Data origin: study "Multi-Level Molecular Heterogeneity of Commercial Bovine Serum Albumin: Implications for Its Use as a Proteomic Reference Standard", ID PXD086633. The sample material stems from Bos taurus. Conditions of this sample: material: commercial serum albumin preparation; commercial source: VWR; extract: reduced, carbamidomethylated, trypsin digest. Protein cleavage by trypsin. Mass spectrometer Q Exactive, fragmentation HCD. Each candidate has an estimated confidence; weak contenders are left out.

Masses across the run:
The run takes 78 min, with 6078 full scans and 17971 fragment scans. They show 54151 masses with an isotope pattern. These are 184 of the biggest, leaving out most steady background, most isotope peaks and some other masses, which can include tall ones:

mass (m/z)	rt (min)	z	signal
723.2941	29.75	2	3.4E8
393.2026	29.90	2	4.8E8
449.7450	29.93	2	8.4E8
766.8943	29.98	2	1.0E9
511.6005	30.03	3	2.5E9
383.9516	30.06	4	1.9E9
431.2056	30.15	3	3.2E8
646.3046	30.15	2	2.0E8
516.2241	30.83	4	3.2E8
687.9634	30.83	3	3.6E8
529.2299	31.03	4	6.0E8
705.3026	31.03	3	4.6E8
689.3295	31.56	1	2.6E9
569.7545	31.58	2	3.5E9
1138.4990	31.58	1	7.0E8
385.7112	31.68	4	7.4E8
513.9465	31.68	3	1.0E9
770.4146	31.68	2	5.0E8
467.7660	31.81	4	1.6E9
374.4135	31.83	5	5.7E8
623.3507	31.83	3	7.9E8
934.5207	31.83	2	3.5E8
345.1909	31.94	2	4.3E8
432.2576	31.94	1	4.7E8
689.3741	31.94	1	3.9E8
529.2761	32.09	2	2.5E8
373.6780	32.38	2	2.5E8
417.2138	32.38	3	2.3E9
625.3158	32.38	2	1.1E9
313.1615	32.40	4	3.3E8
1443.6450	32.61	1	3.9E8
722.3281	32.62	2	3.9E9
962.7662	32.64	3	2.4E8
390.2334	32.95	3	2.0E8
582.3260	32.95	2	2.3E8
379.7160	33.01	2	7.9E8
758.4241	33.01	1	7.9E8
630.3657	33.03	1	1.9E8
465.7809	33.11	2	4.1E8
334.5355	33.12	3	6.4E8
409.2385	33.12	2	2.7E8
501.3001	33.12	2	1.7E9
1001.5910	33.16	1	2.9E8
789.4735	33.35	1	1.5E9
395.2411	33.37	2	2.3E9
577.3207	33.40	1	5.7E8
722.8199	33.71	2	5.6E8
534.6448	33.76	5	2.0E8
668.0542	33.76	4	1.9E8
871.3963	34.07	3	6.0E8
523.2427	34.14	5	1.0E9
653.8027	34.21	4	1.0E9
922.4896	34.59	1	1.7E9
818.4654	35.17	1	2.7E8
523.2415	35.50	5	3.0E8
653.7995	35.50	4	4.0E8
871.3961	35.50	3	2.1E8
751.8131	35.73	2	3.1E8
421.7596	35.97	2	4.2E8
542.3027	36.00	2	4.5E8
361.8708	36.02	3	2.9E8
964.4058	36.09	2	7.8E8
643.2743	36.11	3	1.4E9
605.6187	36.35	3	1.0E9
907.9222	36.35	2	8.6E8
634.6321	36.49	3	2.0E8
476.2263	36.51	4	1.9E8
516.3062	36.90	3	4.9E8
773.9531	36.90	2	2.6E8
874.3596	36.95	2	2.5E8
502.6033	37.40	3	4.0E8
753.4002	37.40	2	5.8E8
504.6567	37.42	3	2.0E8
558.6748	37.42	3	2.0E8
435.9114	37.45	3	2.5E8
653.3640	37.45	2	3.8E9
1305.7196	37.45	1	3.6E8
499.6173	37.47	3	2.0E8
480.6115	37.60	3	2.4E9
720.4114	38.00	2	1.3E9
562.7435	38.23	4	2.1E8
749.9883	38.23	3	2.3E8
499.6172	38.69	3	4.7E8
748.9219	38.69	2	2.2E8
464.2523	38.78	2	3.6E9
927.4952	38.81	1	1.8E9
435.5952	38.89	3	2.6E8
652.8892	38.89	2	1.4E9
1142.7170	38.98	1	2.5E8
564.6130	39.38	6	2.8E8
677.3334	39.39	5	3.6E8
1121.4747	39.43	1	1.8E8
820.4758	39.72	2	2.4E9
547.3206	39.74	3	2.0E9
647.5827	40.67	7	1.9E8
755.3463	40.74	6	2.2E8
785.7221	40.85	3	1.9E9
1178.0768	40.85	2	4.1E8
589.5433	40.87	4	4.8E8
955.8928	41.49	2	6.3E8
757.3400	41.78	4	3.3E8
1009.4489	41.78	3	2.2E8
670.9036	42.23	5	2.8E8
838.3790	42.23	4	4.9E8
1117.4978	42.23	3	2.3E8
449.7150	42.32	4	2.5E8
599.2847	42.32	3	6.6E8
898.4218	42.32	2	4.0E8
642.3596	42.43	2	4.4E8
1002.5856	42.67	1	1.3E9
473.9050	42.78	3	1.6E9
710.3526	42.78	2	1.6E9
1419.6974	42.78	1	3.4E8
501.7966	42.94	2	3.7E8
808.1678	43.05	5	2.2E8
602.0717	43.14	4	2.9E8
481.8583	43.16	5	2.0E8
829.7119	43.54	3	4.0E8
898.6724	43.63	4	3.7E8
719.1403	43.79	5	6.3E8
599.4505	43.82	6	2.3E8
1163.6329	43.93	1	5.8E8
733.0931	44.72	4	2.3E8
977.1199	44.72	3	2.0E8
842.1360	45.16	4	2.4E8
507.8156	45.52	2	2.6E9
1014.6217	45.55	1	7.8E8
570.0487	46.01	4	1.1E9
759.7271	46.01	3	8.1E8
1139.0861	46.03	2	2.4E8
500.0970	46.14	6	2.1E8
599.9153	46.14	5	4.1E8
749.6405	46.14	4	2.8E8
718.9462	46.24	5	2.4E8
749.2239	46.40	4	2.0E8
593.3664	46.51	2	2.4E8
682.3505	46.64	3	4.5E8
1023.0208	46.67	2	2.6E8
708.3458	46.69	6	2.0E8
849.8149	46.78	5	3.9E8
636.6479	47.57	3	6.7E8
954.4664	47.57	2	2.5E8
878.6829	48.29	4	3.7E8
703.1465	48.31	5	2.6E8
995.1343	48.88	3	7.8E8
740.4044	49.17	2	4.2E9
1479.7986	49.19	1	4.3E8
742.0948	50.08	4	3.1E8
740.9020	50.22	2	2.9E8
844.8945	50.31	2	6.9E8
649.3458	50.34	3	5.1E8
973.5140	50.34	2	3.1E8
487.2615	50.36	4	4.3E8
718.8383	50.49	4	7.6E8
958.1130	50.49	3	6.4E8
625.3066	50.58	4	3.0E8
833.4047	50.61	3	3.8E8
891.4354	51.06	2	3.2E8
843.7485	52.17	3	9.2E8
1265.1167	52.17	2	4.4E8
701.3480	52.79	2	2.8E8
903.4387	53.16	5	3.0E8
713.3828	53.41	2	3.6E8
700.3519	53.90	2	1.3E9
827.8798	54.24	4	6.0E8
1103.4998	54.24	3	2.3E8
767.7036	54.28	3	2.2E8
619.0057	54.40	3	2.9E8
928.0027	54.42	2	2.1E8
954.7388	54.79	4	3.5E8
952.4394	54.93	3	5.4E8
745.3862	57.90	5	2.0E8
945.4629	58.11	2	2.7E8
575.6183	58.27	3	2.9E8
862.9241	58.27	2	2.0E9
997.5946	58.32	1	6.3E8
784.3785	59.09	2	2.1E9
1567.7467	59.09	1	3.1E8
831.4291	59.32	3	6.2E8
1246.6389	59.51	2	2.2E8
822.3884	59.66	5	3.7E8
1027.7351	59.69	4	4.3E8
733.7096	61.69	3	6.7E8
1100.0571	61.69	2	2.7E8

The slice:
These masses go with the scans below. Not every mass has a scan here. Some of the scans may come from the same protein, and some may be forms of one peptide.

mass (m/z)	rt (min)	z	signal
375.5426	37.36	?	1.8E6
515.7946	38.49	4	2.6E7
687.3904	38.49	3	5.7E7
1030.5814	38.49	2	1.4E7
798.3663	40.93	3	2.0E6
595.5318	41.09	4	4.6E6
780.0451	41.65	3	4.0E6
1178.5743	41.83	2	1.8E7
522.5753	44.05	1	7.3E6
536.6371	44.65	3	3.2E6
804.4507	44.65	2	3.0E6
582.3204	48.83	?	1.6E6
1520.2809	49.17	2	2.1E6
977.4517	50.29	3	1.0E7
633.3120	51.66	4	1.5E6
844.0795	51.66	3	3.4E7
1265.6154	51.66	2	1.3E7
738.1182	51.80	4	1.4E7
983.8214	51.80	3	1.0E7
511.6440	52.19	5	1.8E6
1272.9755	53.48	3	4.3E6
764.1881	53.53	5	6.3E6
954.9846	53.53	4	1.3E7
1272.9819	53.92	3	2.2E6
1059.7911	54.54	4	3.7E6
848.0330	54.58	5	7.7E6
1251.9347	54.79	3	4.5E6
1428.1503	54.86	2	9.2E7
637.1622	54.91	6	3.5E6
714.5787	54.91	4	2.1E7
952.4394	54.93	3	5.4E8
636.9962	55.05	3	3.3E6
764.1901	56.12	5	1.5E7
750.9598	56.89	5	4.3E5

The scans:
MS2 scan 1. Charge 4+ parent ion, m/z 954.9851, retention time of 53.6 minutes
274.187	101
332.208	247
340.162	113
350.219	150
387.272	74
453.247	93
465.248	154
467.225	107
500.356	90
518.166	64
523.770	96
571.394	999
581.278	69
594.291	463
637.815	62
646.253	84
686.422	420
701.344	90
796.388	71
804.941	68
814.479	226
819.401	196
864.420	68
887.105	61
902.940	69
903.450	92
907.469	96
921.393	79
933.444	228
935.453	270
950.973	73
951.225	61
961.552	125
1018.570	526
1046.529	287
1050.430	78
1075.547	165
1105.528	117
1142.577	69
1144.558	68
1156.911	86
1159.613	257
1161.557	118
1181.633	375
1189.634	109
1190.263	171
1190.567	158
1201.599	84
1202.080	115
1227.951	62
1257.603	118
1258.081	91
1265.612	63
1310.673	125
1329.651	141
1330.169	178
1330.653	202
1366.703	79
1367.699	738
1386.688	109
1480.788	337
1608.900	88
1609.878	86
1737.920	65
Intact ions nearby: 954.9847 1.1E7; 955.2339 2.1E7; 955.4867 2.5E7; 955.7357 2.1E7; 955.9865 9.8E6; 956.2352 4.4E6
Putative IDs:
- HLVDEPQNLIKQNC[Carbamidomethyl]DQFEKLGEYGFQN[Deamidated]ALIVR (prob. 0.99)
Source protein: Albumin (ALB, P02769)
Peak assignments: 274.187: y2 | 332.208: b3-H2O | 340.162: int(PQN) | 350.219: b3 | 387.272: y3 | 453.247: int(PQNL) | 465.248: b4 | 467.225: b8²⁺ | 500.356: y4 | 518.166: int(QNC[Carbamidomethyl]D) | 523.770: b9²⁺ | 571.394: y5 | 594.291: b5 | 686.422: y6 | 804.941: y14²⁺ | 814.479: y7 | 819.401: b7 | 902.940: b15²⁺ | 903.450: b15²⁺ 13C | 933.444: b8 | 961.552: y8 | 1018.570: y9 | 1046.529: b9 | 1142.577: b10-NH3 | 1144.558: y19²⁺ | 1159.613: b10 | 1181.633: y10 | 1265.612: y21²⁺ | 1310.673: y11 | 1329.651: y22²⁺ | 1367.699: y12 | 1480.788: y13 | 1737.920: y15

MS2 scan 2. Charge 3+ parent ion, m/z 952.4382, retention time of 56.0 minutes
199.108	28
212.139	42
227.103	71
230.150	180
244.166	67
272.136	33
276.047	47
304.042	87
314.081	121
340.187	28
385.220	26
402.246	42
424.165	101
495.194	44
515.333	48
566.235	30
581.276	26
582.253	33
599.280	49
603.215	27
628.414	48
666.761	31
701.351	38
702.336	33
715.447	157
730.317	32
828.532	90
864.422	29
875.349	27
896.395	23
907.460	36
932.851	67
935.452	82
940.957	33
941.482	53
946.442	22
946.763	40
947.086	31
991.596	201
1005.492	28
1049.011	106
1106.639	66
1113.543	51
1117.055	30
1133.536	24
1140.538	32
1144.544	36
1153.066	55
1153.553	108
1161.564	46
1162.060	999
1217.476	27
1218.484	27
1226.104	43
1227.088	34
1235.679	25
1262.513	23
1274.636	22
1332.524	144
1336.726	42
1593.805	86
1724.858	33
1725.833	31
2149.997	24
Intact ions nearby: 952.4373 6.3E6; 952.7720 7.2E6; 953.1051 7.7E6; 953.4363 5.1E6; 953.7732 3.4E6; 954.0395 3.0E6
Putative IDs:
- C[Pyro-carbamidomethyl]C[Carbamidomethyl]TKPESERMPC[Carbamidomethyl]TEDYLSLILNR (prob. 0.90)
Source protein: Albumin (ALB, P02769)
Peak assignments: 199.108: int(PE-CO) | 212.139: int(TK-H2O) | 227.103: int(PE) | 230.150: int(TK) | 272.136: y2-NH3 | 276.047: a2 | 304.042: b2 | 385.220: y3-NH3 | 402.246: y3 | 515.333: y4 | 566.235: b9²⁺ | 599.280: int(PESER) | 628.414: y5 | 715.447: y6 | 730.317: int(PESERM) | 828.532: y7 | 875.349: b14²⁺ | 932.851: b15²⁺ | 940.957: y15²⁺ | 946.442: prec-H2O³⁺ | 946.763: prec-NH3³⁺ | 991.596: y8 | 1005.492: y16²⁺ | 1049.011: y17²⁺ | 1106.639: y9 | 1113.543: y18²⁺ | 1153.066: y19-H2O²⁺ | 1153.553: y19-NH3²⁺ | 1162.060: y19²⁺ | 1226.104: y20²⁺ | 1235.679: y10 | 1262.513: b10 | 1336.726: y11 | 1593.805: y13 | 1724.858: y14

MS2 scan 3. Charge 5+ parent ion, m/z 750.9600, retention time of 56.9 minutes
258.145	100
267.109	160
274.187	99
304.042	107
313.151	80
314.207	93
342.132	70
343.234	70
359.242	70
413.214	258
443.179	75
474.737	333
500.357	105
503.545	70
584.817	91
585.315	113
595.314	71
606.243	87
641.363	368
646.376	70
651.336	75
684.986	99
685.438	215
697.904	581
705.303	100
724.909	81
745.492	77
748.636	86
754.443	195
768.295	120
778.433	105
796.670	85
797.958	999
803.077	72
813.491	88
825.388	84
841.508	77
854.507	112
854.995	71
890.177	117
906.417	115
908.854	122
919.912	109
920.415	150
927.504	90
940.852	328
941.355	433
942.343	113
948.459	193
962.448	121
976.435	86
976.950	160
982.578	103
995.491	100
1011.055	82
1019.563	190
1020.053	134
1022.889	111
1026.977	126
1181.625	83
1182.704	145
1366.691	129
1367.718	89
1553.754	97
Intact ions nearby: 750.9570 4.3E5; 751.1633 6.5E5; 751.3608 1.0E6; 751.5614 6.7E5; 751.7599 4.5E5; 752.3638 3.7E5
Putative IDs:
- C[Pyro-carbamidomethyl]C[Carbamidomethyl]TKPESERM[Oxidation]PC[Carbamidomethyl]TEDYLSLILNRLC[Carbamidomethyl]VLHEK (prob. 0.30)
Source protein: Albumin (ALB, P02769), if the peptide is right
Peak assignments: 258.145: y2-H2O | 304.042: b2 | 314.207: int(LSL) | 413.214: y3 | 443.179: int(PESE) | 584.817: y9²⁺ | 585.315: y9²⁺ 13C | 641.363: y10²⁺ | 697.904: y11²⁺ | 748.636: b18³⁺ | 754.443: y12²⁺ | 768.295: b12²⁺ | 797.958: y13²⁺ | 854.507: y14²⁺ | 940.852: b15²⁺ | 941.355: b15²⁺ 13C

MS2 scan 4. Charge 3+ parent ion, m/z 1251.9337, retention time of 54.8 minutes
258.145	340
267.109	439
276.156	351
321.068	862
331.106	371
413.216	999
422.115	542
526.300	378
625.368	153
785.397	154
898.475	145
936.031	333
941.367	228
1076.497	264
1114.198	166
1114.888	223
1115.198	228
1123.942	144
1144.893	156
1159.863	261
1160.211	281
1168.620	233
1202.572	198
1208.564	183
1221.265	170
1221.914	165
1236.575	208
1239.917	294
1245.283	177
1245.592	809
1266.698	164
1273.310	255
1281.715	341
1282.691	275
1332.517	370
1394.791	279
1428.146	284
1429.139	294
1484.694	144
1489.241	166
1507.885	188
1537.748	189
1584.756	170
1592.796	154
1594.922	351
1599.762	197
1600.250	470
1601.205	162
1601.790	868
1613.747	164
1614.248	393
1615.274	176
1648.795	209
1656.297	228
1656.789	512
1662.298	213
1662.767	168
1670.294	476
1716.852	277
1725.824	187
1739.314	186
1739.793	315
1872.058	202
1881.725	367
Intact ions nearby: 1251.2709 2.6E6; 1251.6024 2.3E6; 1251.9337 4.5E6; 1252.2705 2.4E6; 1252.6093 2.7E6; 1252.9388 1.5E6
Putative IDs:
- C[Carbamidomethyl]C[Carbamidomethyl]TKPESERMPC[Carbamidomethyl]TEDYLSLILNRLC[Carbamidomethyl]VLHEK as its M+2 isotope (prob. 0.99)
Source protein: Albumin (ALB, P02769)
Peak assignments: 258.145: y2-H2O | 267.109: int(HE) | 276.156: y2 | 321.068: b2 | 413.216: y3 | 422.115: b3 | 526.300: y4 | 625.368: y5 | 785.397: y6 | 898.475: y7 | 936.031: y15²⁺ | 941.367: b15²⁺ | 1168.620: y9 | 1245.592: prec-NH3³⁺ | 1281.715: y10 | 1394.791: y11 | 1507.885: y12 | 1592.796: y26-H2O²⁺ | 1594.922: y13 | 1601.790: y26²⁺ | 1613.747: b26²⁺ | 1614.248: b26²⁺ 13C | 1670.294: b27²⁺ | 1881.725: b15

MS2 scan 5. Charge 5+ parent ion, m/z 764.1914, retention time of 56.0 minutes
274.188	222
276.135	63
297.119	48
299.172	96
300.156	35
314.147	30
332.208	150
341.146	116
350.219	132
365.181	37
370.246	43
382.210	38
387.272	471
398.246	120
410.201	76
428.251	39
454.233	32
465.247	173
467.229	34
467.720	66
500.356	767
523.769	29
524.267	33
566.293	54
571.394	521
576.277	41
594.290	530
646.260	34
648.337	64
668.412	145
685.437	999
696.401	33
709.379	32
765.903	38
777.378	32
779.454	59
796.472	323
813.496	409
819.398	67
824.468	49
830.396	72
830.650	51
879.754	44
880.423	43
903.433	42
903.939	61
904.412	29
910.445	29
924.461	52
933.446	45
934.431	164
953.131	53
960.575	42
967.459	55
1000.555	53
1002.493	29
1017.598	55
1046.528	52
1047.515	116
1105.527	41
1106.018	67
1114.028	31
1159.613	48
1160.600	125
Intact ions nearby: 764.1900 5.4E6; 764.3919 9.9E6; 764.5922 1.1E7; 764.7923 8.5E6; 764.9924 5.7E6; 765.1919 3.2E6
Same neutral mass as scan 1, in a different charge state, but 2 min later. A modification may sit on another residue here, which would move the fragments between the two sites. The peaks in common include that scan's b3, b4, b5, b7, y2, y3, y4 and y5.
Putative IDs:
- HLVDEPQN[Deamidated]LIKQNC[Carbamidomethyl]DQFEKLGEYGFQNALIVR (prob. 0.50)
- HLVDEPQNLIKQN[Deamidated]C[Carbamidomethyl]DQFEKLGEYGFQNALIVR (prob. 0.25)
- HLVDEPQNLIKQ[Deamidated]NC[Carbamidomethyl]DQFEKLGEYGFQNALIVR (prob. 0.15)
Positional isomers that this scan does not fully resolve.
Source protein: Albumin (ALB, P02769)
Peak assignments (top candidate): 274.188: y2 | 276.135: int(QF) | 299.172: int(NAL) | 300.156: int(LGE) | 314.147: int(QNA) | 332.208: b3-H2O | 341.146: int(PQN[Deamidated]) | 350.219: b3 | 370.246: y3-NH3 | 387.272: y3 | 410.201: b7²⁺ | 428.251: int(EKLG) | 454.233: int(PQN[Deamidated]L) | 465.247: b4 | 467.720: b8²⁺ | 500.356: y4 | 524.267: b9²⁺ | 566.293: a5 | 571.394: y5 | 576.277: b5-H2O | 594.290: b5 | 668.412: y6-NH3 | 685.437: y6 | 765.903: b13²⁺ | 796.472: y7-NH3 | 813.496: y7 | 819.398: b7 | 879.754: b22³⁺ | 903.433: b15²⁺ | 903.939: b15²⁺ 13C | 934.431: b8 | 953.131: b24³⁺ | 960.575: y8 | 967.459: b16²⁺ | 1000.555: y9-NH3 | 1017.598: y9 | 1047.515: b9 | 1105.527: b18²⁺ | 1160.600: b10

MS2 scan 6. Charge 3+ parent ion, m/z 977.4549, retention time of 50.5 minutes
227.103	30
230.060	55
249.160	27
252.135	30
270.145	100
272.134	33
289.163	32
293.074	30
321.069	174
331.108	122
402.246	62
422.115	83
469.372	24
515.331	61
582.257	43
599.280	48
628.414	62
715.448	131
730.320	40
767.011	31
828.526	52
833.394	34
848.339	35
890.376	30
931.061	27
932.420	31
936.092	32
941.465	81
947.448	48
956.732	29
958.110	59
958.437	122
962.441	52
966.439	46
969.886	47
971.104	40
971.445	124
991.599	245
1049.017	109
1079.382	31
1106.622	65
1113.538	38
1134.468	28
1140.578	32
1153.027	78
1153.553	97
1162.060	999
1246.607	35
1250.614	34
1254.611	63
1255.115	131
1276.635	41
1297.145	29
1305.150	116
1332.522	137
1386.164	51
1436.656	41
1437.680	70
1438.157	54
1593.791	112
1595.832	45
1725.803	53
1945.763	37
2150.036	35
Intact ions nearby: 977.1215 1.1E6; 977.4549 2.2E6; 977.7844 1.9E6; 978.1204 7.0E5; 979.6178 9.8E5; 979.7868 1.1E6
Relative to scan 2, this peptide measures about 75.05 Da heavier. Recurring here: scan 2's y3, y4, y5, y6, y7, y8, y9 and y13.
Putative IDs:
- C[Carbamidomethyl]C[Carbamidomethyl]TK[Acetyl]PESERM[Oxidation]PC[Carbamidomethyl]TEDYLSLILNR (prob. 0.65)
- C[Carbamidomethyl]C[Carbamidomethyl]TK[Acetyl]P[Oxidation]ESERMPC[Carbamidomethyl]TEDYLSLILNR (prob. 0.25)
Positional isomers that this scan does not fully resolve.
Source protein: Albumin (ALB, P02769)
Peak assignments (top candidate): 272.134: y2-NH3 | 289.163: y2 | 293.074: a2 | 321.069: b2 | 402.246: y3 | 422.115: b3 | 515.331: y4 | 599.280: int(PESER) | 628.414: y5 | 715.448: y6 | 828.526: y7 | 848.339: b13²⁺ | 971.445: prec-H2O³⁺ | 991.599: y8 | 1106.622: y9 | 1246.607: y20-NH3²⁺ | 1255.115: y20²⁺ | 1593.791: y13

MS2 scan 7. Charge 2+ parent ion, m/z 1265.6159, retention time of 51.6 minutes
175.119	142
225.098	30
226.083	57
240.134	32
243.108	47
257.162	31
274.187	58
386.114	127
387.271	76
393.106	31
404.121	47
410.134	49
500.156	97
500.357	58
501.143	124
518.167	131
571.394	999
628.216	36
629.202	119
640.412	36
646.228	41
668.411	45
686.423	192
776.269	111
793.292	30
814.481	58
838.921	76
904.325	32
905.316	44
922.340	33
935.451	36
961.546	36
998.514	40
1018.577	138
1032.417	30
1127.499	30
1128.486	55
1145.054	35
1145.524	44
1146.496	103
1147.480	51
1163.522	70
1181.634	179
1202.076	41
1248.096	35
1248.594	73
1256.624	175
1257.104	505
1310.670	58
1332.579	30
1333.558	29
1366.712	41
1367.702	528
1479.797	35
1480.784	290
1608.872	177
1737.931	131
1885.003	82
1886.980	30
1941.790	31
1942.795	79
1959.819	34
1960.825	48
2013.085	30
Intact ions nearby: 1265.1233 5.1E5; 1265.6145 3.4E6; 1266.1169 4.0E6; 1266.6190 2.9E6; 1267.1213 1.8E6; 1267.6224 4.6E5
Relative to scan 1, the neutral mass is about 1286.69 Da lighter. The peaks in common include scan 1's y7, y8, y9, y10, y11, y12, y13 and y15.
Putative IDs:
- QNC[Carbamidomethyl]DQFEKLGEYGFQN[Deamidated]ALIVR (prob. 0.99)
Source protein: Albumin (ALB, P02769)
Peak assignments: 175.119: y1 | 225.098: b2-H2O | 226.083: b2-NH3 | 243.108: b2 | 257.162: y2-NH3 | 274.187: y2 | 386.114: b3-NH3 | 387.271: y3 | 500.156: b4-H2O | 500.357: y4 | 501.143: b4-NH3 | 518.167: b4 | 571.394: y5 | 628.216: b5-H2O | 629.202: b5-NH3 | 646.228: b5 | 686.423: y6 | 776.269: b6-NH3 | 793.292: b6 | 814.481: y7 | 904.325: b7-H2O | 905.316: b7-NH3 | 922.340: b7 | 961.546: y8 | 998.514: y17-NH3²⁺ | 1018.577: y9 | 1032.417: b8-H2O | 1145.524: b9-H2O | 1146.496: b9-NH3 | 1163.522: b9 | 1181.634: y10 | 1256.624: prec-H2O²⁺ | 1257.104: prec-NH3²⁺ | 1310.670: y11 | 1367.702: y12 | 1480.784: y13 | 1608.872: y14 | 1737.931: y15 | 1885.003: y16 | 1941.790: b16-H2O | 1942.795: b16-NH3 | 1959.819: b16 | 1960.825: b16 13C

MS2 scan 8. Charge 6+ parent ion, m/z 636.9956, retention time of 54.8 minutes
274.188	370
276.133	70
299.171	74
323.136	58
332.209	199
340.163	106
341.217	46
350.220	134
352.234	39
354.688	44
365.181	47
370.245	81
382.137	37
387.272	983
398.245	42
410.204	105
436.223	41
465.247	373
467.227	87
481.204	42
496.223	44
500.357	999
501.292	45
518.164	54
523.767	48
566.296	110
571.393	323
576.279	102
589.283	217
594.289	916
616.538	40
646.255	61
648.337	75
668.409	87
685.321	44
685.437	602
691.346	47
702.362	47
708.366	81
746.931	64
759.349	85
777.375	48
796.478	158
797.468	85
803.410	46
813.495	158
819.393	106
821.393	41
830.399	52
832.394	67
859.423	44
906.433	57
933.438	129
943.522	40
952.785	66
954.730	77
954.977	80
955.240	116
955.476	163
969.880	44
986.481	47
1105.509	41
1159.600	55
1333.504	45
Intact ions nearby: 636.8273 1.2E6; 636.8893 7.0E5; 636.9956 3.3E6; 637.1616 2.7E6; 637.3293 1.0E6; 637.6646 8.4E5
Putative IDs:
- HLVDEPQNLIKQNC[Carbamidomethyl]DQFEKLGEYGFQNALIVR as its M+1 isotope (prob. 0.65)
- HLVDEPQNLIKQN[Deamidated]C[Carbamidomethyl]DQFEKLGEYGFQNALIVR (prob. 0.15)
Deamidation and a 13C precursor both add about 1 Da.
Source protein: Albumin (ALB, P02769), if the peptide is right
Peak assignments (top candidate): 274.188: y2 | 276.133: int(QF) | 299.171: int(NAL) | 332.209: b3-H2O | 340.163: int(PQN) | 341.217: int(NLI) | 350.220: b3 | 370.245: y3-NH3 | 387.272: y3 | 410.204: b7²⁺ | 465.247: b4 | 467.227: b8²⁺ | 496.223: int(YGFQ) | 500.357: y4 | 518.164: int(QNC[Carbamidomethyl]D) | 523.767: b9²⁺ | 566.296: a5 | 571.393: y5 | 576.279: b5-H2O | 594.289: b5 | 668.409: y6-NH3 | 685.437: y6 | 691.346: b6 | 813.495: y7 | 819.393: b7 | 933.438: b8 | 952.785: b24³⁺ | 954.730: prec⁴⁺ | 954.977: prec⁴⁺ 13C

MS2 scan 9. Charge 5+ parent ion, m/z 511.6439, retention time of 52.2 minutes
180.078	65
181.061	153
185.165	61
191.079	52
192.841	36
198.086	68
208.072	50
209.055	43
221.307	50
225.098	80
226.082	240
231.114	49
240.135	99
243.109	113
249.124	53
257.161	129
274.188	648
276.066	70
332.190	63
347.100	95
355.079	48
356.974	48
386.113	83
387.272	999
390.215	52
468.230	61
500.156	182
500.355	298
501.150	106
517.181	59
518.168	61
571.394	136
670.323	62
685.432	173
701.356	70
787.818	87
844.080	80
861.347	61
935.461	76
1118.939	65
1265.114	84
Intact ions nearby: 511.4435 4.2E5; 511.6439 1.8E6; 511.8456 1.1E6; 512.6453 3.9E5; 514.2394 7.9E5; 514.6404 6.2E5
Compared with scan 7, the neutral mass is about 23.97 Da heavier. Shared peaks include scan 7's y2, y3, y4 and y5.
Putative IDs:
- [Gln->pyro-Glu]-QNC[Carbamidomethyl]DQFEK[Acetyl]LGEYGFQNALIVR (prob. 0.90)
Source protein: Albumin (ALB, P02769)
Peak assignments: 198.086: a2 | 208.072: b2-H2O | 209.055: b2-NH3 | 226.082: b2 | 243.109: int(QN) | 257.161: y2-NH3 | 274.188: y2 | 276.066: int(C[Carbamidomethyl]D) | 386.113: b3 | 387.272: y3 | 500.355: y4 | 518.168: int(NC[Carbamidomethyl]DQ) | 571.394: y5 | 685.432: y6

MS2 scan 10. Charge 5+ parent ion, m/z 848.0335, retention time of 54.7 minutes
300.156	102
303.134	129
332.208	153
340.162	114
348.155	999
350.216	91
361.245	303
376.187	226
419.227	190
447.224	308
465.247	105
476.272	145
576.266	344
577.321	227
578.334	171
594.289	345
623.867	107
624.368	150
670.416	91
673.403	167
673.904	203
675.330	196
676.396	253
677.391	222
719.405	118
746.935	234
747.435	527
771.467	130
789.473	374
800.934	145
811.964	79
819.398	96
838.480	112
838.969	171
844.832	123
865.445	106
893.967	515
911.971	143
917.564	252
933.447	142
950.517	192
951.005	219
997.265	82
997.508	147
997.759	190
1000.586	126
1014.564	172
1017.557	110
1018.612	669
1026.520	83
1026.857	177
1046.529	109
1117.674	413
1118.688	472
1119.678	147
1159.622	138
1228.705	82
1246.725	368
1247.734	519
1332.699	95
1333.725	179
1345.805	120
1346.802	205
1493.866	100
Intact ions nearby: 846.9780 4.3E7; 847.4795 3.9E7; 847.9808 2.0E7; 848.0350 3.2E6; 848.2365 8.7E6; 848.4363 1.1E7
Against scan 1, this peptide measures about 419.22 Da heavier. Recurring here: that scan's b3, b4, b5, b7, b8, b9 and b10. Shifted by that mass, divided by the ion's charge: that scan's y14²⁺ to 1014.564 (y17²⁺ here).
Putative IDs:
- HLVDEPQNLIKQNC[Carbamidomethyl]DQFEKLGEYGFQNALIVRYTR (prob. 0.90)
Source protein: Albumin (ALB, P02769)
Peak assignments: 300.156: int(LGE) | 332.208: b3-H2O | 340.162: int(PQN) | 350.216: b3 | 465.247: b4 | 577.321: y4-H2O | 594.289: b5 | 676.396: y5-H2O | 719.405: y12²⁺ | 789.473: y6-H2O | 800.934: y13²⁺ | 819.398: b7 | 865.445: y14²⁺ | 893.967: y15²⁺ | 933.447: b8 | 950.517: y16²⁺ | 1014.564: y17²⁺ | 1026.520: y25³⁺ | 1026.857: y25³⁺ 13C | 1046.529: b9 | 1159.622: b10

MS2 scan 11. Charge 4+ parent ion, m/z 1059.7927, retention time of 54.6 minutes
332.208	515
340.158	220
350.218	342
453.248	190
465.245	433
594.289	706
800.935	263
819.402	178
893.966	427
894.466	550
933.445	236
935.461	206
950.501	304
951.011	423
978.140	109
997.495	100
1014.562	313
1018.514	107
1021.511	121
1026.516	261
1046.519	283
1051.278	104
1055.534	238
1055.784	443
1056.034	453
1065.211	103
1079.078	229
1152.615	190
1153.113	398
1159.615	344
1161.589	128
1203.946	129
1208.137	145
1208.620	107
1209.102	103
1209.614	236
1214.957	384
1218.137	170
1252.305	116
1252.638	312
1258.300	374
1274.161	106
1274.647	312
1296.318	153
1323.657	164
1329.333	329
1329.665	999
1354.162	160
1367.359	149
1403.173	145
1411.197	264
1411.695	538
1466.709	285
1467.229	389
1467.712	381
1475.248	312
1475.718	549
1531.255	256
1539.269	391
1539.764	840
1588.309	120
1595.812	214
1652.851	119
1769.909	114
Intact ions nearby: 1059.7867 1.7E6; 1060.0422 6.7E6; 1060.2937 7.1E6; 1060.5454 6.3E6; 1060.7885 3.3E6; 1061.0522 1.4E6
Same neutral mass as scan 10, in a different charge state and at about the same time. Shared peaks include that scan's b8, b9, b10, y13²⁺, y15²⁺, y16²⁺, y17²⁺ and y25³⁺.
Putative IDs:
- HLVDEPQNLIKQNC[Carbamidomethyl]DQFEKLGEYGFQNALIVRYTR (prob. 0.99)
Source protein: Albumin (ALB, P02769)
Peak assignments: 332.208: b3-H2O | 350.218: b3 | 453.248: int(PQNL) | 465.245: b4 | 594.289: b5 | 800.935: y13²⁺ | 819.402: b7 | 893.966: y15²⁺ | 894.466: y15²⁺ 13C | 933.445: b8 | 950.501: y16²⁺ | 1014.562: y17²⁺ | 1026.516: y25³⁺ | 1046.519: b9 | 1055.534: prec-NH3⁴⁺ | 1055.784: prec-NH3⁴⁺ 13C | 1056.034: prec-NH3⁴⁺ 13C2 | 1079.078: y18²⁺ | 1152.615: y19²⁺ | 1153.113: y19²⁺ 13C | 1159.615: b10 | 1208.137: y20-NH3²⁺ | 1214.957: y30³⁺ | 1274.161: y21²⁺ | 1296.318: y32³⁺ | 1329.333: y33³⁺ | 1329.665: y33³⁺ 13C | 1354.162: y22²⁺ | 1411.197: y23²⁺ | 1411.695: y23²⁺ 13C | 1466.709: y24-NH3²⁺ | 1539.269: y25²⁺ | 1539.764: y25²⁺ 13C | 1595.812: y26²⁺ | 1769.909: y15-NH3

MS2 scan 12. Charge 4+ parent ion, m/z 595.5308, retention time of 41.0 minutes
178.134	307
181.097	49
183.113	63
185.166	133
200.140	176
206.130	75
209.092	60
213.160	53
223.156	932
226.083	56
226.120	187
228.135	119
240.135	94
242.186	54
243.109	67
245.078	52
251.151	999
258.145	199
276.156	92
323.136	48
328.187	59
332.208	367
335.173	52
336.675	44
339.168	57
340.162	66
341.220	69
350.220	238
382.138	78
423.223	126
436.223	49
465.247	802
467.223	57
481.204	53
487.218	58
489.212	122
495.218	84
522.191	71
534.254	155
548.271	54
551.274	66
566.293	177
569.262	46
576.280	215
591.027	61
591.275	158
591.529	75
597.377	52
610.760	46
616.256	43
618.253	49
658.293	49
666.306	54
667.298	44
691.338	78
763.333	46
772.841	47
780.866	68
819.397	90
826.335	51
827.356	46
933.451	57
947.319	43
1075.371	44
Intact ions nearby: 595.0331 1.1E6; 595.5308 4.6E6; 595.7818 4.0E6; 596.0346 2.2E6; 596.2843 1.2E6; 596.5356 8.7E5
Putative IDs: no peptide assigned

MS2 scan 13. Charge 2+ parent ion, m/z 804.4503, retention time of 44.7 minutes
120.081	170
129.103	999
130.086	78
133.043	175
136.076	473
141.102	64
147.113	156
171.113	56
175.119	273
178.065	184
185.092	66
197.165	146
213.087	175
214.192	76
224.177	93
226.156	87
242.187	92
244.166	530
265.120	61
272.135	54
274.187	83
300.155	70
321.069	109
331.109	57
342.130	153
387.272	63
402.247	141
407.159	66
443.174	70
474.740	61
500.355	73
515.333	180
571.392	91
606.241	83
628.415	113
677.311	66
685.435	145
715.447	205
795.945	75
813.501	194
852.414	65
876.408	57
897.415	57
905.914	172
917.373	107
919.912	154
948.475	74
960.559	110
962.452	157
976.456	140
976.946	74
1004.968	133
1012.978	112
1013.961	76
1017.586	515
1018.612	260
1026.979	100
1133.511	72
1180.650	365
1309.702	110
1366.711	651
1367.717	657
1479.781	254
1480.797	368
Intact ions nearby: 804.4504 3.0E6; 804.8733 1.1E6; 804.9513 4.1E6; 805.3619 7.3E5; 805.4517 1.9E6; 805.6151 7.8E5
Compared with scan 7, the neutral mass is about 922.33 Da lighter. The peaks in common include scan 7's y1, y2, y3, y4 and y5.
Putative IDs:
- KLGEYGFQNALIVR (prob. 0.99)
Source protein: Albumin (ALB, P02769)
Peak assignments: 120.081: imm. F | 136.076: imm. Y | 175.119: y1 | 214.192: a2 | 224.177: b2-H2O | 242.187: b2 | 274.187: y2 | 300.155: int(LGE) | 387.272: y3 | 407.159: int(GEYG) | 500.355: y4 | 571.392: y5 | 685.435: y6 | 795.945: prec-NH3²⁺ | 813.501: y7 | 960.559: y8 | 1017.586: y9 | 1180.650: y10 | 1309.702: y11 | 1366.711: y12 | 1367.717: y12 13C | 1479.781: y13 | 1480.797: y13 13C

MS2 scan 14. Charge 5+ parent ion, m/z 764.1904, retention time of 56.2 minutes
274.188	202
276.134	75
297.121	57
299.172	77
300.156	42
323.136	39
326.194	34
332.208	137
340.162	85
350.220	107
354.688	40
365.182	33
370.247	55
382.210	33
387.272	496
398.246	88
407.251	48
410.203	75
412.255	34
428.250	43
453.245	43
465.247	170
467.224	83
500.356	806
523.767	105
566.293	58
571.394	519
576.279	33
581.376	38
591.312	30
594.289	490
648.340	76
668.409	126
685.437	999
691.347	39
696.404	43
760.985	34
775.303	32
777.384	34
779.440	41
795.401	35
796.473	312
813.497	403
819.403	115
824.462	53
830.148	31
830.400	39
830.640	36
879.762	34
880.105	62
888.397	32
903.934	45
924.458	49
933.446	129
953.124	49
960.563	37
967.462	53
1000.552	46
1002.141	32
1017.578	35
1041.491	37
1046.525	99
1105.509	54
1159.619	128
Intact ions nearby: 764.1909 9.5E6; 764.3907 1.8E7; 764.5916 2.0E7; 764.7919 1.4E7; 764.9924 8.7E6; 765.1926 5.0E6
Putative IDs:
- HLVDEPQNLIKQN[Deamidated]C[Carbamidomethyl]DQFEKLGEYGFQNALIVR (prob. 0.40)
- HLVDEPQNLIKQ[Deamidated]NC[Carbamidomethyl]DQFEKLGEYGFQNALIVR (prob. 0.25)
- HLVDEPQNLIKQNC[Carbamidomethyl]DQ[Deamidated]FEKLGEYGFQNALIVR (prob. 0.25)
Positional isomers that this scan does not fully resolve.
Source protein: Albumin (ALB, P02769)
Peak assignments (top candidate): 274.188: y2 | 276.134: int(QF) | 299.172: int(NAL) | 300.156: int(LGE) | 332.208: b3-H2O | 340.162: int(PQN) | 350.220: b3 | 370.247: y3-NH3 | 387.272: y3 | 407.251: y7²⁺ | 410.203: b7²⁺ | 412.255: int(NALI) | 428.250: int(EKLG) | 453.245: int(PQNL) | 465.247: b4 | 467.224: b8²⁺ | 500.356: y4 | 523.767: b9²⁺ | 566.293: a5 | 571.394: y5 | 576.279: b5-H2O | 594.289: b5 | 668.409: y6-NH3 | 685.437: y6 | 691.347: b6 | 796.473: y7-NH3 | 813.497: y7 | 819.403: b7 | 879.762: b22³⁺ | 924.458: y23³⁺ | 933.446: b8 | 953.124: b24³⁺ | 960.563: y8 | 967.462: b16²⁺ | 1000.552: y9-NH3 | 1002.141: b25³⁺ | 1017.578: y9 | 1046.525: b9 | 1105.509: b18²⁺ | 1159.619: b10

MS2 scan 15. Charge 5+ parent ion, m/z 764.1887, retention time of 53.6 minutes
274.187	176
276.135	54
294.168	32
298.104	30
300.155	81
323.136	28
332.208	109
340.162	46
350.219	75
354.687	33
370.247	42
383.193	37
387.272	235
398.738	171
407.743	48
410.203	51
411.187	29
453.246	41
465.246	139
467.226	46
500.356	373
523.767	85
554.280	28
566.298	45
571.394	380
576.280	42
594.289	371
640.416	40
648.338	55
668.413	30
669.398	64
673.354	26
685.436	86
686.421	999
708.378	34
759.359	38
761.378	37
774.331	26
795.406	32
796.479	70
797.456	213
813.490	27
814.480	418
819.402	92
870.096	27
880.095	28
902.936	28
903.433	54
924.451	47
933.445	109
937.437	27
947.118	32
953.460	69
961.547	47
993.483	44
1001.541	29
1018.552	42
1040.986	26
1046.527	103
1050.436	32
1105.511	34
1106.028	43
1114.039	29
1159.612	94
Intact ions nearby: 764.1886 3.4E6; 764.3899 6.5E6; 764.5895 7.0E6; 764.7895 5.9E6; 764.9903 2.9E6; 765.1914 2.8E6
Same neutral mass as scan 1, at another charge and at about the same time. The peaks in common include that scan's b15²⁺, y2, y3, y4, y5, y6, y7 and y8.
Putative IDs:
- HLVDEPQNLIKQNC[Carbamidomethyl]DQFEKLGEYGFQN[Deamidated]ALIVR (prob. 0.95)
Source protein: Albumin (ALB, P02769)
Peak assignments: 274.187: y2 | 276.135: int(QF) | 300.155: int(LGE) | 332.208: b3-H2O | 340.162: int(PQN) | 350.219: b3 | 370.247: y3-NH3 | 387.272: y3 | 407.743: y7²⁺ | 410.203: b7²⁺ | 453.246: int(PQNL) | 465.246: b4 | 467.226: b8²⁺ | 500.356: y4 | 523.767: b9²⁺ | 566.298: a5 | 571.394: y5 | 576.280: b5-H2O | 594.289: b5 | 669.398: y6-NH3 | 686.421: y6 | 797.456: y7-NH3 | 814.480: y7 | 819.402: b7 | 902.936: b15²⁺ | 903.433: b15²⁺ 13C | 933.445: b8 | 961.547: y8 | 1001.541: y9-NH3 | 1046.527: b9 | 1159.612: b10

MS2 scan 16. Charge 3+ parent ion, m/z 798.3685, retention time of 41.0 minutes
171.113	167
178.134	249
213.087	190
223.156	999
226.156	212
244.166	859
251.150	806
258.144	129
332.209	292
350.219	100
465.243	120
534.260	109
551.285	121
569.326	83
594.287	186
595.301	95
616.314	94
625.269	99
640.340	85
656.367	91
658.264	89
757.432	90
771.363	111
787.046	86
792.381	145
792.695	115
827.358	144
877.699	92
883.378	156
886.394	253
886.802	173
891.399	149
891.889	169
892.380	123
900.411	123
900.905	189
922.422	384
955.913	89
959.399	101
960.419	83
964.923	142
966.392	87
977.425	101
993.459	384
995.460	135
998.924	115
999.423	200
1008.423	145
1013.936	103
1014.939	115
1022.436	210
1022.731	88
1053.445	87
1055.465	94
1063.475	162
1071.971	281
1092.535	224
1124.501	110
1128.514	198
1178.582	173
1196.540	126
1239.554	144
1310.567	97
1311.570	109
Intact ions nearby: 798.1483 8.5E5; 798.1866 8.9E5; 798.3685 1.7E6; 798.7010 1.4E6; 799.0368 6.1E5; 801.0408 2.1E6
Putative IDs: unidentified

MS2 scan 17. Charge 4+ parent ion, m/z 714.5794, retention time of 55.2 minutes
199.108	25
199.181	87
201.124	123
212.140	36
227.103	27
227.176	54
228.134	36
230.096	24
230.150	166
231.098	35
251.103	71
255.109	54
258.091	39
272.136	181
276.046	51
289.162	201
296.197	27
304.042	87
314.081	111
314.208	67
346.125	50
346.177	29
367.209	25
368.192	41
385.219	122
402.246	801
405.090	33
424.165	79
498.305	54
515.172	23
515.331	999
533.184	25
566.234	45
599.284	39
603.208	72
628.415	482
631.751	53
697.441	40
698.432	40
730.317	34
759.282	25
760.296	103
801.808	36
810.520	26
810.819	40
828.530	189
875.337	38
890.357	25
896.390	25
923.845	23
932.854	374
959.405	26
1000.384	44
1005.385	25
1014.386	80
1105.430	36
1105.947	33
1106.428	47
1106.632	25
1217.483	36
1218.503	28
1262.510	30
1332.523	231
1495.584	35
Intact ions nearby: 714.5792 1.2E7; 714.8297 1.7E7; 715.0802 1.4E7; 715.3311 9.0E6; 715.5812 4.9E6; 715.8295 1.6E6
The same neutral mass as scan 2, in a different charge state. Shared peaks include that scan's b10, b14²⁺, b15²⁺, y3, y4, y5, y7 and y9.
Putative IDs:
- C[Pyro-carbamidomethyl]C[Carbamidomethyl]TKPESERMPC[Carbamidomethyl]TEDYLSLILNR (prob. 0.90)
Source protein: Albumin (ALB, P02769)
Peak assignments: 199.108: int(PE-CO) | 199.181: int(LI-CO) | 201.124: int(LS) | 212.140: int(TK-H2O) | 227.103: int(PE) | 227.176: int(LI) | 228.134: int(LN) | 230.150: int(TK) | 231.098: int(TE) | 258.091: b4-H2O²⁺ | 272.136: y2-NH3 | 276.046: a2 | 289.162: y2 | 296.197: int(LSL-H2O) | 304.042: b2 | 314.208: int(LSL) | 346.125: int(ESE) | 385.219: y3-NH3 | 402.246: y3 | 405.090: b3 | 498.305: y4-NH3 | 515.172: b4-H2O | 515.331: y4 | 533.184: b4 | 566.234: b9²⁺ | 603.208: int(PC[Carbamidomethyl]TED) | 628.415: y5 | 631.751: b10²⁺ | 697.441: y6-H2O | 730.317: int(PESERM) | 759.282: b6 | 760.296: b12²⁺ | 801.808: b13-H2O²⁺ | 810.520: y7-H2O | 810.819: b13²⁺ | 828.530: y7 | 875.337: b14²⁺ | 923.845: b15-H2O²⁺ | 932.854: b15²⁺ | 1005.385: b16-H2O²⁺ | 1014.386: b16²⁺ | 1105.430: b18-H2O²⁺ | 1106.632: y9 | 1262.510: b10

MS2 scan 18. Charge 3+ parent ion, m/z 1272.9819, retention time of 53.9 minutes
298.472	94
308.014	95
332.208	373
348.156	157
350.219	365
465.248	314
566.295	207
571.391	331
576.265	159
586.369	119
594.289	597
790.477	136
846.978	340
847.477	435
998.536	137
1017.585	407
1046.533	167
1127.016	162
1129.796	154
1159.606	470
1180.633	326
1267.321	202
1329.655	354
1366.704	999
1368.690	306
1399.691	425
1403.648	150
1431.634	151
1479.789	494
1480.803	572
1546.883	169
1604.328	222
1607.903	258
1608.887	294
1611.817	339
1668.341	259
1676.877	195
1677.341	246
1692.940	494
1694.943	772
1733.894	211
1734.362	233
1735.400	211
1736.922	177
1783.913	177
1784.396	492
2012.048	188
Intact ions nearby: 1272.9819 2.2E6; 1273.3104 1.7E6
Putative IDs:
- HLVDEPQNLIKQNC[Carbamidomethyl]DQFEKLGEYGFQNALIVR as its M+1 isotope (prob. 0.60)
- HLVDEPQNLIKQN[Deamidated]C[Carbamidomethyl]DQFEKLGEYGFQNALIVR (prob. 0.10)
- HLVDEPQNLIKQ[Deamidated]NC[Carbamidomethyl]DQFEKLGEYGFQNALIVR (prob. 0.10)
- HLVDEPQNLIKQNC[Carbamidomethyl]DQ[Deamidated]FEKLGEYGFQNALIVR (prob. 0.05)
Source protein: Albumin (ALB, P02769)
Peak assignments (top candidate): 332.208: b3-H2O | 350.219: b3 | 465.248: b4 | 566.295: a5 | 571.391: y5 | 594.289: b5 | 1017.585: y9 | 1046.533: b9 | 1159.606: b10 | 1180.633: y10 | 1366.704: y12 | 1479.789: y13 | 1480.803: y13 13C | 1607.903: y14 | 1611.817: y27²⁺ | 1736.922: y15 | 2012.048: y17

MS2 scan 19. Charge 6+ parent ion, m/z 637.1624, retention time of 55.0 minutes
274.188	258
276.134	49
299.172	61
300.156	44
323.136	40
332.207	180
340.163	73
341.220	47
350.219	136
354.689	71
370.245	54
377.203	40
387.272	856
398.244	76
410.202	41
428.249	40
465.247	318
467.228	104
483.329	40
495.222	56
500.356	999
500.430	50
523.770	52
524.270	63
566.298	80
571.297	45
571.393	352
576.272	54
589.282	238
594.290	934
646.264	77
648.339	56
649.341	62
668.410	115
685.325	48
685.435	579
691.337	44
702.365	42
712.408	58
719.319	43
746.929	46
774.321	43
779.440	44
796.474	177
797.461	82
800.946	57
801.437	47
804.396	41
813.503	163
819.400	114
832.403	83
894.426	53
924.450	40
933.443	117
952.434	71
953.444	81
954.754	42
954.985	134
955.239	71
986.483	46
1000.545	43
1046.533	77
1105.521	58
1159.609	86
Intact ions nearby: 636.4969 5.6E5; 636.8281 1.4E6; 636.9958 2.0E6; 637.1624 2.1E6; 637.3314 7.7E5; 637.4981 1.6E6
Putative IDs:
- HLVDEPQNLIKQNC[Carbamidomethyl]DQFEKLGEYGFQNALIVR as its M+2 isotope (prob. 0.70)
- HLVDEPQNLIKQN[Deamidated]C[Carbamidomethyl]DQFEKLGEYGFQNALIVR as its M+1 isotope (prob. 0.15)
Deamidation and a 13C precursor both add about 1 Da.
Source protein: Albumin (ALB, P02769)
Peak assignments (top candidate): 274.188: y2 | 276.134: int(QF) | 299.172: int(NAL) | 300.156: int(LGE) | 332.207: b3-H2O | 340.163: int(PQN) | 341.220: int(NLI) | 350.219: b3 | 370.245: y3-NH3 | 387.272: y3 | 410.202: b7²⁺ | 428.249: int(EKLG) | 465.247: b4 | 467.228: b8²⁺ | 483.329: y4-NH3 | 500.356: y4 | 523.770: b9²⁺ | 524.270: b9²⁺ 13C | 566.298: a5 | 571.297: b10-H2O²⁺ | 571.393: y5 | 576.272: b5-H2O | 594.290: b5 | 668.410: y6-NH3 | 685.435: y6 | 691.337: b6 | 796.474: y7-NH3 | 813.503: y7 | 819.400: b7 | 894.426: b15-NH3²⁺ | 933.443: b8 | 1000.545: y9-NH3 | 1046.533: b9 | 1159.609: b10

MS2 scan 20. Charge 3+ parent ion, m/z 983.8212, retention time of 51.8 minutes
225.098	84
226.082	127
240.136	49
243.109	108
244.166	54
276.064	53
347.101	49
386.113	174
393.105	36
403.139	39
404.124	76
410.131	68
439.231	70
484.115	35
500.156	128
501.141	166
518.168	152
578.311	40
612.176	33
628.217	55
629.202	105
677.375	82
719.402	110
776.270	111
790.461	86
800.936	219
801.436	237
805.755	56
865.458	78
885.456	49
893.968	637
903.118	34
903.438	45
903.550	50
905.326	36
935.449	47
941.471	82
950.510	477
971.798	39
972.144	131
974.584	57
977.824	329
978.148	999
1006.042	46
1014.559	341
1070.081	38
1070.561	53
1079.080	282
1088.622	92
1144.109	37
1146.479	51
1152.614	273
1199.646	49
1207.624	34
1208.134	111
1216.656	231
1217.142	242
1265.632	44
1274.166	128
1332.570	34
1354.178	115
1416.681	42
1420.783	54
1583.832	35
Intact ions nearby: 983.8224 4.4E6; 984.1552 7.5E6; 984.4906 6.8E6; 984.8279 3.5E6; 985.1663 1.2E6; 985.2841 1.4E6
Against scan 10, this peptide measures about 1286.69 Da lighter. Shared peaks include scan 10's y12²⁺, y13²⁺, y14²⁺, y15²⁺, y16²⁺ and y17²⁺.
Putative IDs:
- QNC[Carbamidomethyl]DQFEKLGEYGFQNALIVRYTR (prob. 0.99)
Source protein: Albumin (ALB, P02769)
Peak assignments: 225.098: b2-H2O | 226.082: b2-NH3 | 243.109: b2 | 276.064: int(C[Carbamidomethyl]D) | 386.113: b3-NH3 | 403.139: b3 | 404.124: int(C[Carbamidomethyl]DQ) | 439.231: y3 | 500.156: b4-H2O | 501.141: b4-NH3 | 518.168: b4 | 578.311: y4-NH3 | 628.217: b5-H2O | 629.202: b5-NH3 | 677.375: y5-NH3 | 719.402: y12²⁺ | 776.270: b6-NH3 | 790.461: y6-NH3 | 800.936: y13²⁺ | 801.436: y13²⁺ 13C | 865.458: y14²⁺ | 885.456: y15-NH3²⁺ | 893.968: y15²⁺ | 903.118: y22³⁺ | 903.550: y7-NH3 | 950.510: y16²⁺ | 974.584: y8-NH3 | 978.148: prec-NH3³⁺ | 1006.042: y17-NH3²⁺ | 1014.559: y17²⁺ | 1070.081: y18-H2O²⁺ | 1070.561: y18-NH3²⁺ | 1079.080: y18²⁺ | 1088.622: y9-NH3 | 1144.109: y19-NH3²⁺ | 1152.614: y19²⁺ | 1208.134: y20-NH3²⁺ | 1274.166: y21²⁺ | 1354.178: y22²⁺ | 1420.783: y12-NH3 | 1583.832: y13-NH3

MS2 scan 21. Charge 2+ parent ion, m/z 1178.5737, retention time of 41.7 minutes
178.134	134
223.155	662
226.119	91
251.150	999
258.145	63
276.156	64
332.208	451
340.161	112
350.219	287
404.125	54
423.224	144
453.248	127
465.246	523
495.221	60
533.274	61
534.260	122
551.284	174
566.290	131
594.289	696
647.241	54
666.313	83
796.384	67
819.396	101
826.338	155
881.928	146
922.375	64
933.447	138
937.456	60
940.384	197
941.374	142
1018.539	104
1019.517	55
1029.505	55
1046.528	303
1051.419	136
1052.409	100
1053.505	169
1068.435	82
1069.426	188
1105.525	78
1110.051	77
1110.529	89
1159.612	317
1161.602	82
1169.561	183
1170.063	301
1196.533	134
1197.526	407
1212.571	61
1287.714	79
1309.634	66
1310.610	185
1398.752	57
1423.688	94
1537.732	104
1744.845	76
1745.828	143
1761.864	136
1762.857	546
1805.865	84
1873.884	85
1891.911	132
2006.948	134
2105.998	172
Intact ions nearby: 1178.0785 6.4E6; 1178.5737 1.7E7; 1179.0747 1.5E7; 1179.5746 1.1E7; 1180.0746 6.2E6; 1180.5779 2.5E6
Against scan 15, the neutral mass is about 1460.77 Da lighter. Shared peaks include scan 15's b3, b4, b5, b7, b8, b9 and b10.
Putative IDs:
- HLVDEPQNLIKQ[Deamidated]NC[Carbamidomethyl]DQFEK (prob. 0.80)
- HLVDEPQNLIKQN[Deamidated]C[Carbamidomethyl]DQFEK (prob. 0.15)
Positional isomers that this scan does not fully resolve.
Source protein: Albumin (ALB, P02769)
Peak assignments (top candidate): 223.155: a2 | 226.119: int(PQ) | 251.150: b2 | 258.145: y2-H2O | 276.156: y2 | 332.208: b3-H2O | 340.161: int(PQN) | 350.219: b3 | 404.125: int(Q[Deamidated]NC[Carbamidomethyl]) | 423.224: y3 | 453.248: int(PQNL) | 465.246: b4 | 533.274: y4-H2O | 534.260: y4-NH3 | 551.284: y4 | 594.289: b5 | 666.313: y5 | 819.396: b7 | 826.338: y6 | 881.928: y14²⁺ | 922.375: y7-H2O | 933.447: b8 | 937.456: y15-H2O²⁺ | 940.384: y7 | 1018.539: a9 | 1029.505: b9-NH3 | 1046.528: b9 | 1051.419: y8-H2O | 1052.409: y8-NH3 | 1053.505: y17²⁺ | 1069.426: y8 | 1105.525: b18²⁺ | 1110.051: y18²⁺ | 1159.612: b10 | 1169.561: prec-H2O²⁺ | 1170.063: prec-NH3²⁺ | 1197.526: y9 | 1287.714: b11 | 1310.610: y10 | 1398.752: b12-H2O | 1423.688: y11 | 1537.732: y12 | 1744.845: y14-H2O | 1745.828: y14-NH3 | 1762.857: y14 | 1805.865: b15 | 1873.884: y15-H2O | 1891.911: y15 | 2006.948: y16 | 2105.998: y17

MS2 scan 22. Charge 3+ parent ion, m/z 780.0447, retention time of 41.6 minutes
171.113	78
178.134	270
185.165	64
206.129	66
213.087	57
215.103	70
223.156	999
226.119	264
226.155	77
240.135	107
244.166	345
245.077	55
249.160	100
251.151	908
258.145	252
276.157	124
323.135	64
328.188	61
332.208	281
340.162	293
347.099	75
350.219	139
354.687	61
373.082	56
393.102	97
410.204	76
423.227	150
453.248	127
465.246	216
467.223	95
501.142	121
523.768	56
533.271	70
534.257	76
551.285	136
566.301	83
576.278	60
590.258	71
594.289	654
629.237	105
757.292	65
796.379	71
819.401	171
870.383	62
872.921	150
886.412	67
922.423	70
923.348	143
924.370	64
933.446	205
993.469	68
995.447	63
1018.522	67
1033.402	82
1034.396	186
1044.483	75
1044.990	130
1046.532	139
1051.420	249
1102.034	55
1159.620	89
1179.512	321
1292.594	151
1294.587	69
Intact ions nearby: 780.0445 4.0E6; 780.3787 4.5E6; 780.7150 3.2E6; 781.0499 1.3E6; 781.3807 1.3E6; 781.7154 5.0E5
Compared with scan 10, this peptide measures about 1898.02 Da lighter. Recurring here: scan 10's b3, b4, b5, b7, b8, b9 and b10.
Putative IDs:
- HLVDEPQNLIKQN[Ammonia-loss]C[Carbamidomethyl]DQFEK (prob. 0.70)
Source protein: Albumin (ALB, P02769), if the peptide is right
Peak assignments: 215.103: int(VD) | 223.156: a2 | 226.119: int(PQ) | 245.077: int(DE) | 251.151: b2 | 258.145: y2-H2O | 276.157: y2 | 328.188: int(LVD) | 332.208: b3-H2O | 340.162: int(PQN) | 350.219: b3 | 373.082: int(N[Ammonia-loss]C[Carbamidomethyl]D) | 410.204: b7²⁺ | 423.227: y3 | 453.248: int(PQNL) | 465.246: b4 | 467.223: b8²⁺ | 501.142: int(QN[Ammonia-loss]C[Carbamidomethyl]D) | 523.768: b9²⁺ | 533.271: y4-H2O | 534.257: y4-NH3 | 551.285: y4 | 576.278: b5-H2O | 590.258: y9²⁺ | 594.289: b5 | 819.401: b7 | 872.921: y14²⁺ | 923.348: y7 | 933.446: b8 | 1033.402: y8-H2O | 1034.396: y8-NH3 | 1044.483: y17²⁺ | 1044.990: y17²⁺ 13C | 1046.532: b9 | 1051.420: y8 | 1159.620: b10 | 1179.512: y9 | 1292.594: y10

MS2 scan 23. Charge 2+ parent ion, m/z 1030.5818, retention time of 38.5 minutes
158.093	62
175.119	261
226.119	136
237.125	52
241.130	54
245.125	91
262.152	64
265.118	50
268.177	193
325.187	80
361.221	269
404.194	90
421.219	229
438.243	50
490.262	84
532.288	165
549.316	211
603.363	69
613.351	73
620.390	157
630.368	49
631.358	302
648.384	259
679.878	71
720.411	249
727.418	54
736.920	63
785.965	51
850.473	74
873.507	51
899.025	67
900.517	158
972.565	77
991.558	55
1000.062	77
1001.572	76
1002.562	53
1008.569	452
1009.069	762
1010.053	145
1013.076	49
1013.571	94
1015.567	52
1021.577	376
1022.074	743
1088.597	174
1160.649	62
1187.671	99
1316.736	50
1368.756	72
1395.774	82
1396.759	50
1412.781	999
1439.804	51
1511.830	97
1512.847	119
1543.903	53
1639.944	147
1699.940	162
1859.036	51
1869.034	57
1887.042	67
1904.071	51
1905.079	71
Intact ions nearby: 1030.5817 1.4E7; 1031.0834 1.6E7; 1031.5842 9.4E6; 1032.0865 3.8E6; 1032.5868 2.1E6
Putative IDs:
- YTRKVPQVSTPTLVEVSR (prob. 0.99)
Source protein: Albumin (ALB, P02769)
Peak assignments: 158.093: y1-NH3 | 175.119: y1 | 226.119: int(PQ) | 237.125: a2 | 245.125: y2-NH3 | 262.152: y2 | 265.118: b2 | 325.187: int(VPQ) | 361.221: y3 | 404.194: b3-NH3 | 421.219: b3 | 490.262: y4 | 532.288: b4-NH3 | 549.316: b4 | 620.390: a5 | 630.368: b5-H2O | 631.358: b5-NH3 | 648.384: b5 | 679.878: b12²⁺ | 850.473: b15²⁺ | 873.507: b7 | 900.517: y8 | 972.565: b8 | 1001.572: y9 | 1021.577: prec-H2O²⁺ | 1022.074: prec-NH3²⁺ | 1088.597: y10 | 1160.649: b10 | 1187.671: y11 | 1412.781: y13 | 1639.944: y15 | 1699.940: b15 | 1869.034: b17-NH3

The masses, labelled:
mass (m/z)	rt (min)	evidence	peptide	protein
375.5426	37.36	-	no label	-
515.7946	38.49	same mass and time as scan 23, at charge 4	YTRKVPQVSTPTLVEVSR	ALB
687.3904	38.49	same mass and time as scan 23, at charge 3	YTRKVPQVSTPTLVEVSR	ALB
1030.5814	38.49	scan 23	YTRKVPQVSTPTLVEVSR	ALB
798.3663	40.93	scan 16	no label	-
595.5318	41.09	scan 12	no label	-
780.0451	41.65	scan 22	HLVDEPQNLIKQN[Ammonia-loss]C[Carbamidomethyl]DQFEK (uncertain)	ALB, if the peptide is right
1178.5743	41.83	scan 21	HLVDEPQNLIKQ[Deamidated]NC[Carbamidomethyl]DQFEK (site uncertain)	ALB
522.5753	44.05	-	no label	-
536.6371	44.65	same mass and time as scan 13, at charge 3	KLGEYGFQNALIVR	ALB
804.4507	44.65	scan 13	KLGEYGFQNALIVR	ALB
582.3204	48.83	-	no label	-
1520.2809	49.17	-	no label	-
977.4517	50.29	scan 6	C[Carbamidomethyl]C[Carbamidomethyl]TK[Acetyl]PESERM[Oxidation]PC[Carbamidomethyl]TEDYLSLILNR (site uncertain)	ALB
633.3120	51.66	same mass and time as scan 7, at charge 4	QNC[Carbamidomethyl]DQFEKLGEYGFQN[Deamidated]ALIVR	ALB
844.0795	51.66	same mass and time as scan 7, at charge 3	QNC[Carbamidomethyl]DQFEKLGEYGFQN[Deamidated]ALIVR	ALB
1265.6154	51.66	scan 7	QNC[Carbamidomethyl]DQFEKLGEYGFQN[Deamidated]ALIVR	ALB
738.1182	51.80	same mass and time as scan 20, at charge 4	QNC[Carbamidomethyl]DQFEKLGEYGFQNALIVRYTR	ALB
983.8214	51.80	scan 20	QNC[Carbamidomethyl]DQFEKLGEYGFQNALIVRYTR	ALB
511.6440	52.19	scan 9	[Gln->pyro-Glu]-QNC[Carbamidomethyl]DQFEK[Acetyl]LGEYGFQNALIVR	ALB
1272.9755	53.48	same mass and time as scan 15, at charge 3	HLVDEPQNLIKQNC[Carbamidomethyl]DQFEKLGEYGFQN[Deamidated]ALIVR	ALB
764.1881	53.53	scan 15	HLVDEPQNLIKQNC[Carbamidomethyl]DQFEKLGEYGFQN[Deamidated]ALIVR	ALB
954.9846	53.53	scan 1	HLVDEPQNLIKQNC[Carbamidomethyl]DQFEKLGEYGFQN[Deamidated]ALIVR	ALB
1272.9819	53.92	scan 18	HLVDEPQNLIKQNC[Carbamidomethyl]DQFEKLGEYGFQNALIVR as its M+1 isotope (modification uncertain)	ALB
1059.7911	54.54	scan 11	HLVDEPQNLIKQNC[Carbamidomethyl]DQFEKLGEYGFQNALIVRYTR	ALB
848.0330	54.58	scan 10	HLVDEPQNLIKQNC[Carbamidomethyl]DQFEKLGEYGFQNALIVRYTR	ALB
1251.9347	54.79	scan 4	C[Carbamidomethyl]C[Carbamidomethyl]TKPESERMPC[Carbamidomethyl]TEDYLSLILNRLC[Carbamidomethyl]VLHEK as its M+2 isotope	ALB
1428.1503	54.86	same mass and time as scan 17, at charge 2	C[Pyro-carbamidomethyl]C[Carbamidomethyl]TKPESERMPC[Carbamidomethyl]TEDYLSLILNR	ALB
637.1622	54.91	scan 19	HLVDEPQNLIKQNC[Carbamidomethyl]DQFEKLGEYGFQNALIVR as its M+2 isotope (uncertain)	ALB
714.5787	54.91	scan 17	C[Pyro-carbamidomethyl]C[Carbamidomethyl]TKPESERMPC[Carbamidomethyl]TEDYLSLILNR	ALB
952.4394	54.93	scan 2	C[Pyro-carbamidomethyl]C[Carbamidomethyl]TKPESERMPC[Carbamidomethyl]TEDYLSLILNR	ALB
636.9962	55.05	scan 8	HLVDEPQNLIKQNC[Carbamidomethyl]DQFEKLGEYGFQNALIVR as its M+1 isotope (uncertain)	ALB, if the peptide is right
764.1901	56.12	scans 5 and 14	HLVDEPQN[Deamidated]LIKQNC[Carbamidomethyl]DQFEKLGEYGFQNALIVR (site uncertain)	ALB
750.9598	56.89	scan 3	C[Pyro-carbamidomethyl]C[Carbamidomethyl]TKPESERM[Oxidation]PC[Carbamidomethyl]TEDYLSLILNRLC[Carbamidomethyl]VLHEK (only a guess)	ALB, if the peptide is right

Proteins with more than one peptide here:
- Scans 1, 2, 4, 5, 6, 7, 9, 10, 11, 13, 14, 15, 17, 18, 19, 20, 21 and 23: 9 peptides of Albumin (ALB, P02769). These scans cover residues 402-451 and 460-489 of its 607 residues. Scans 3, 8 and 22 may belong here too.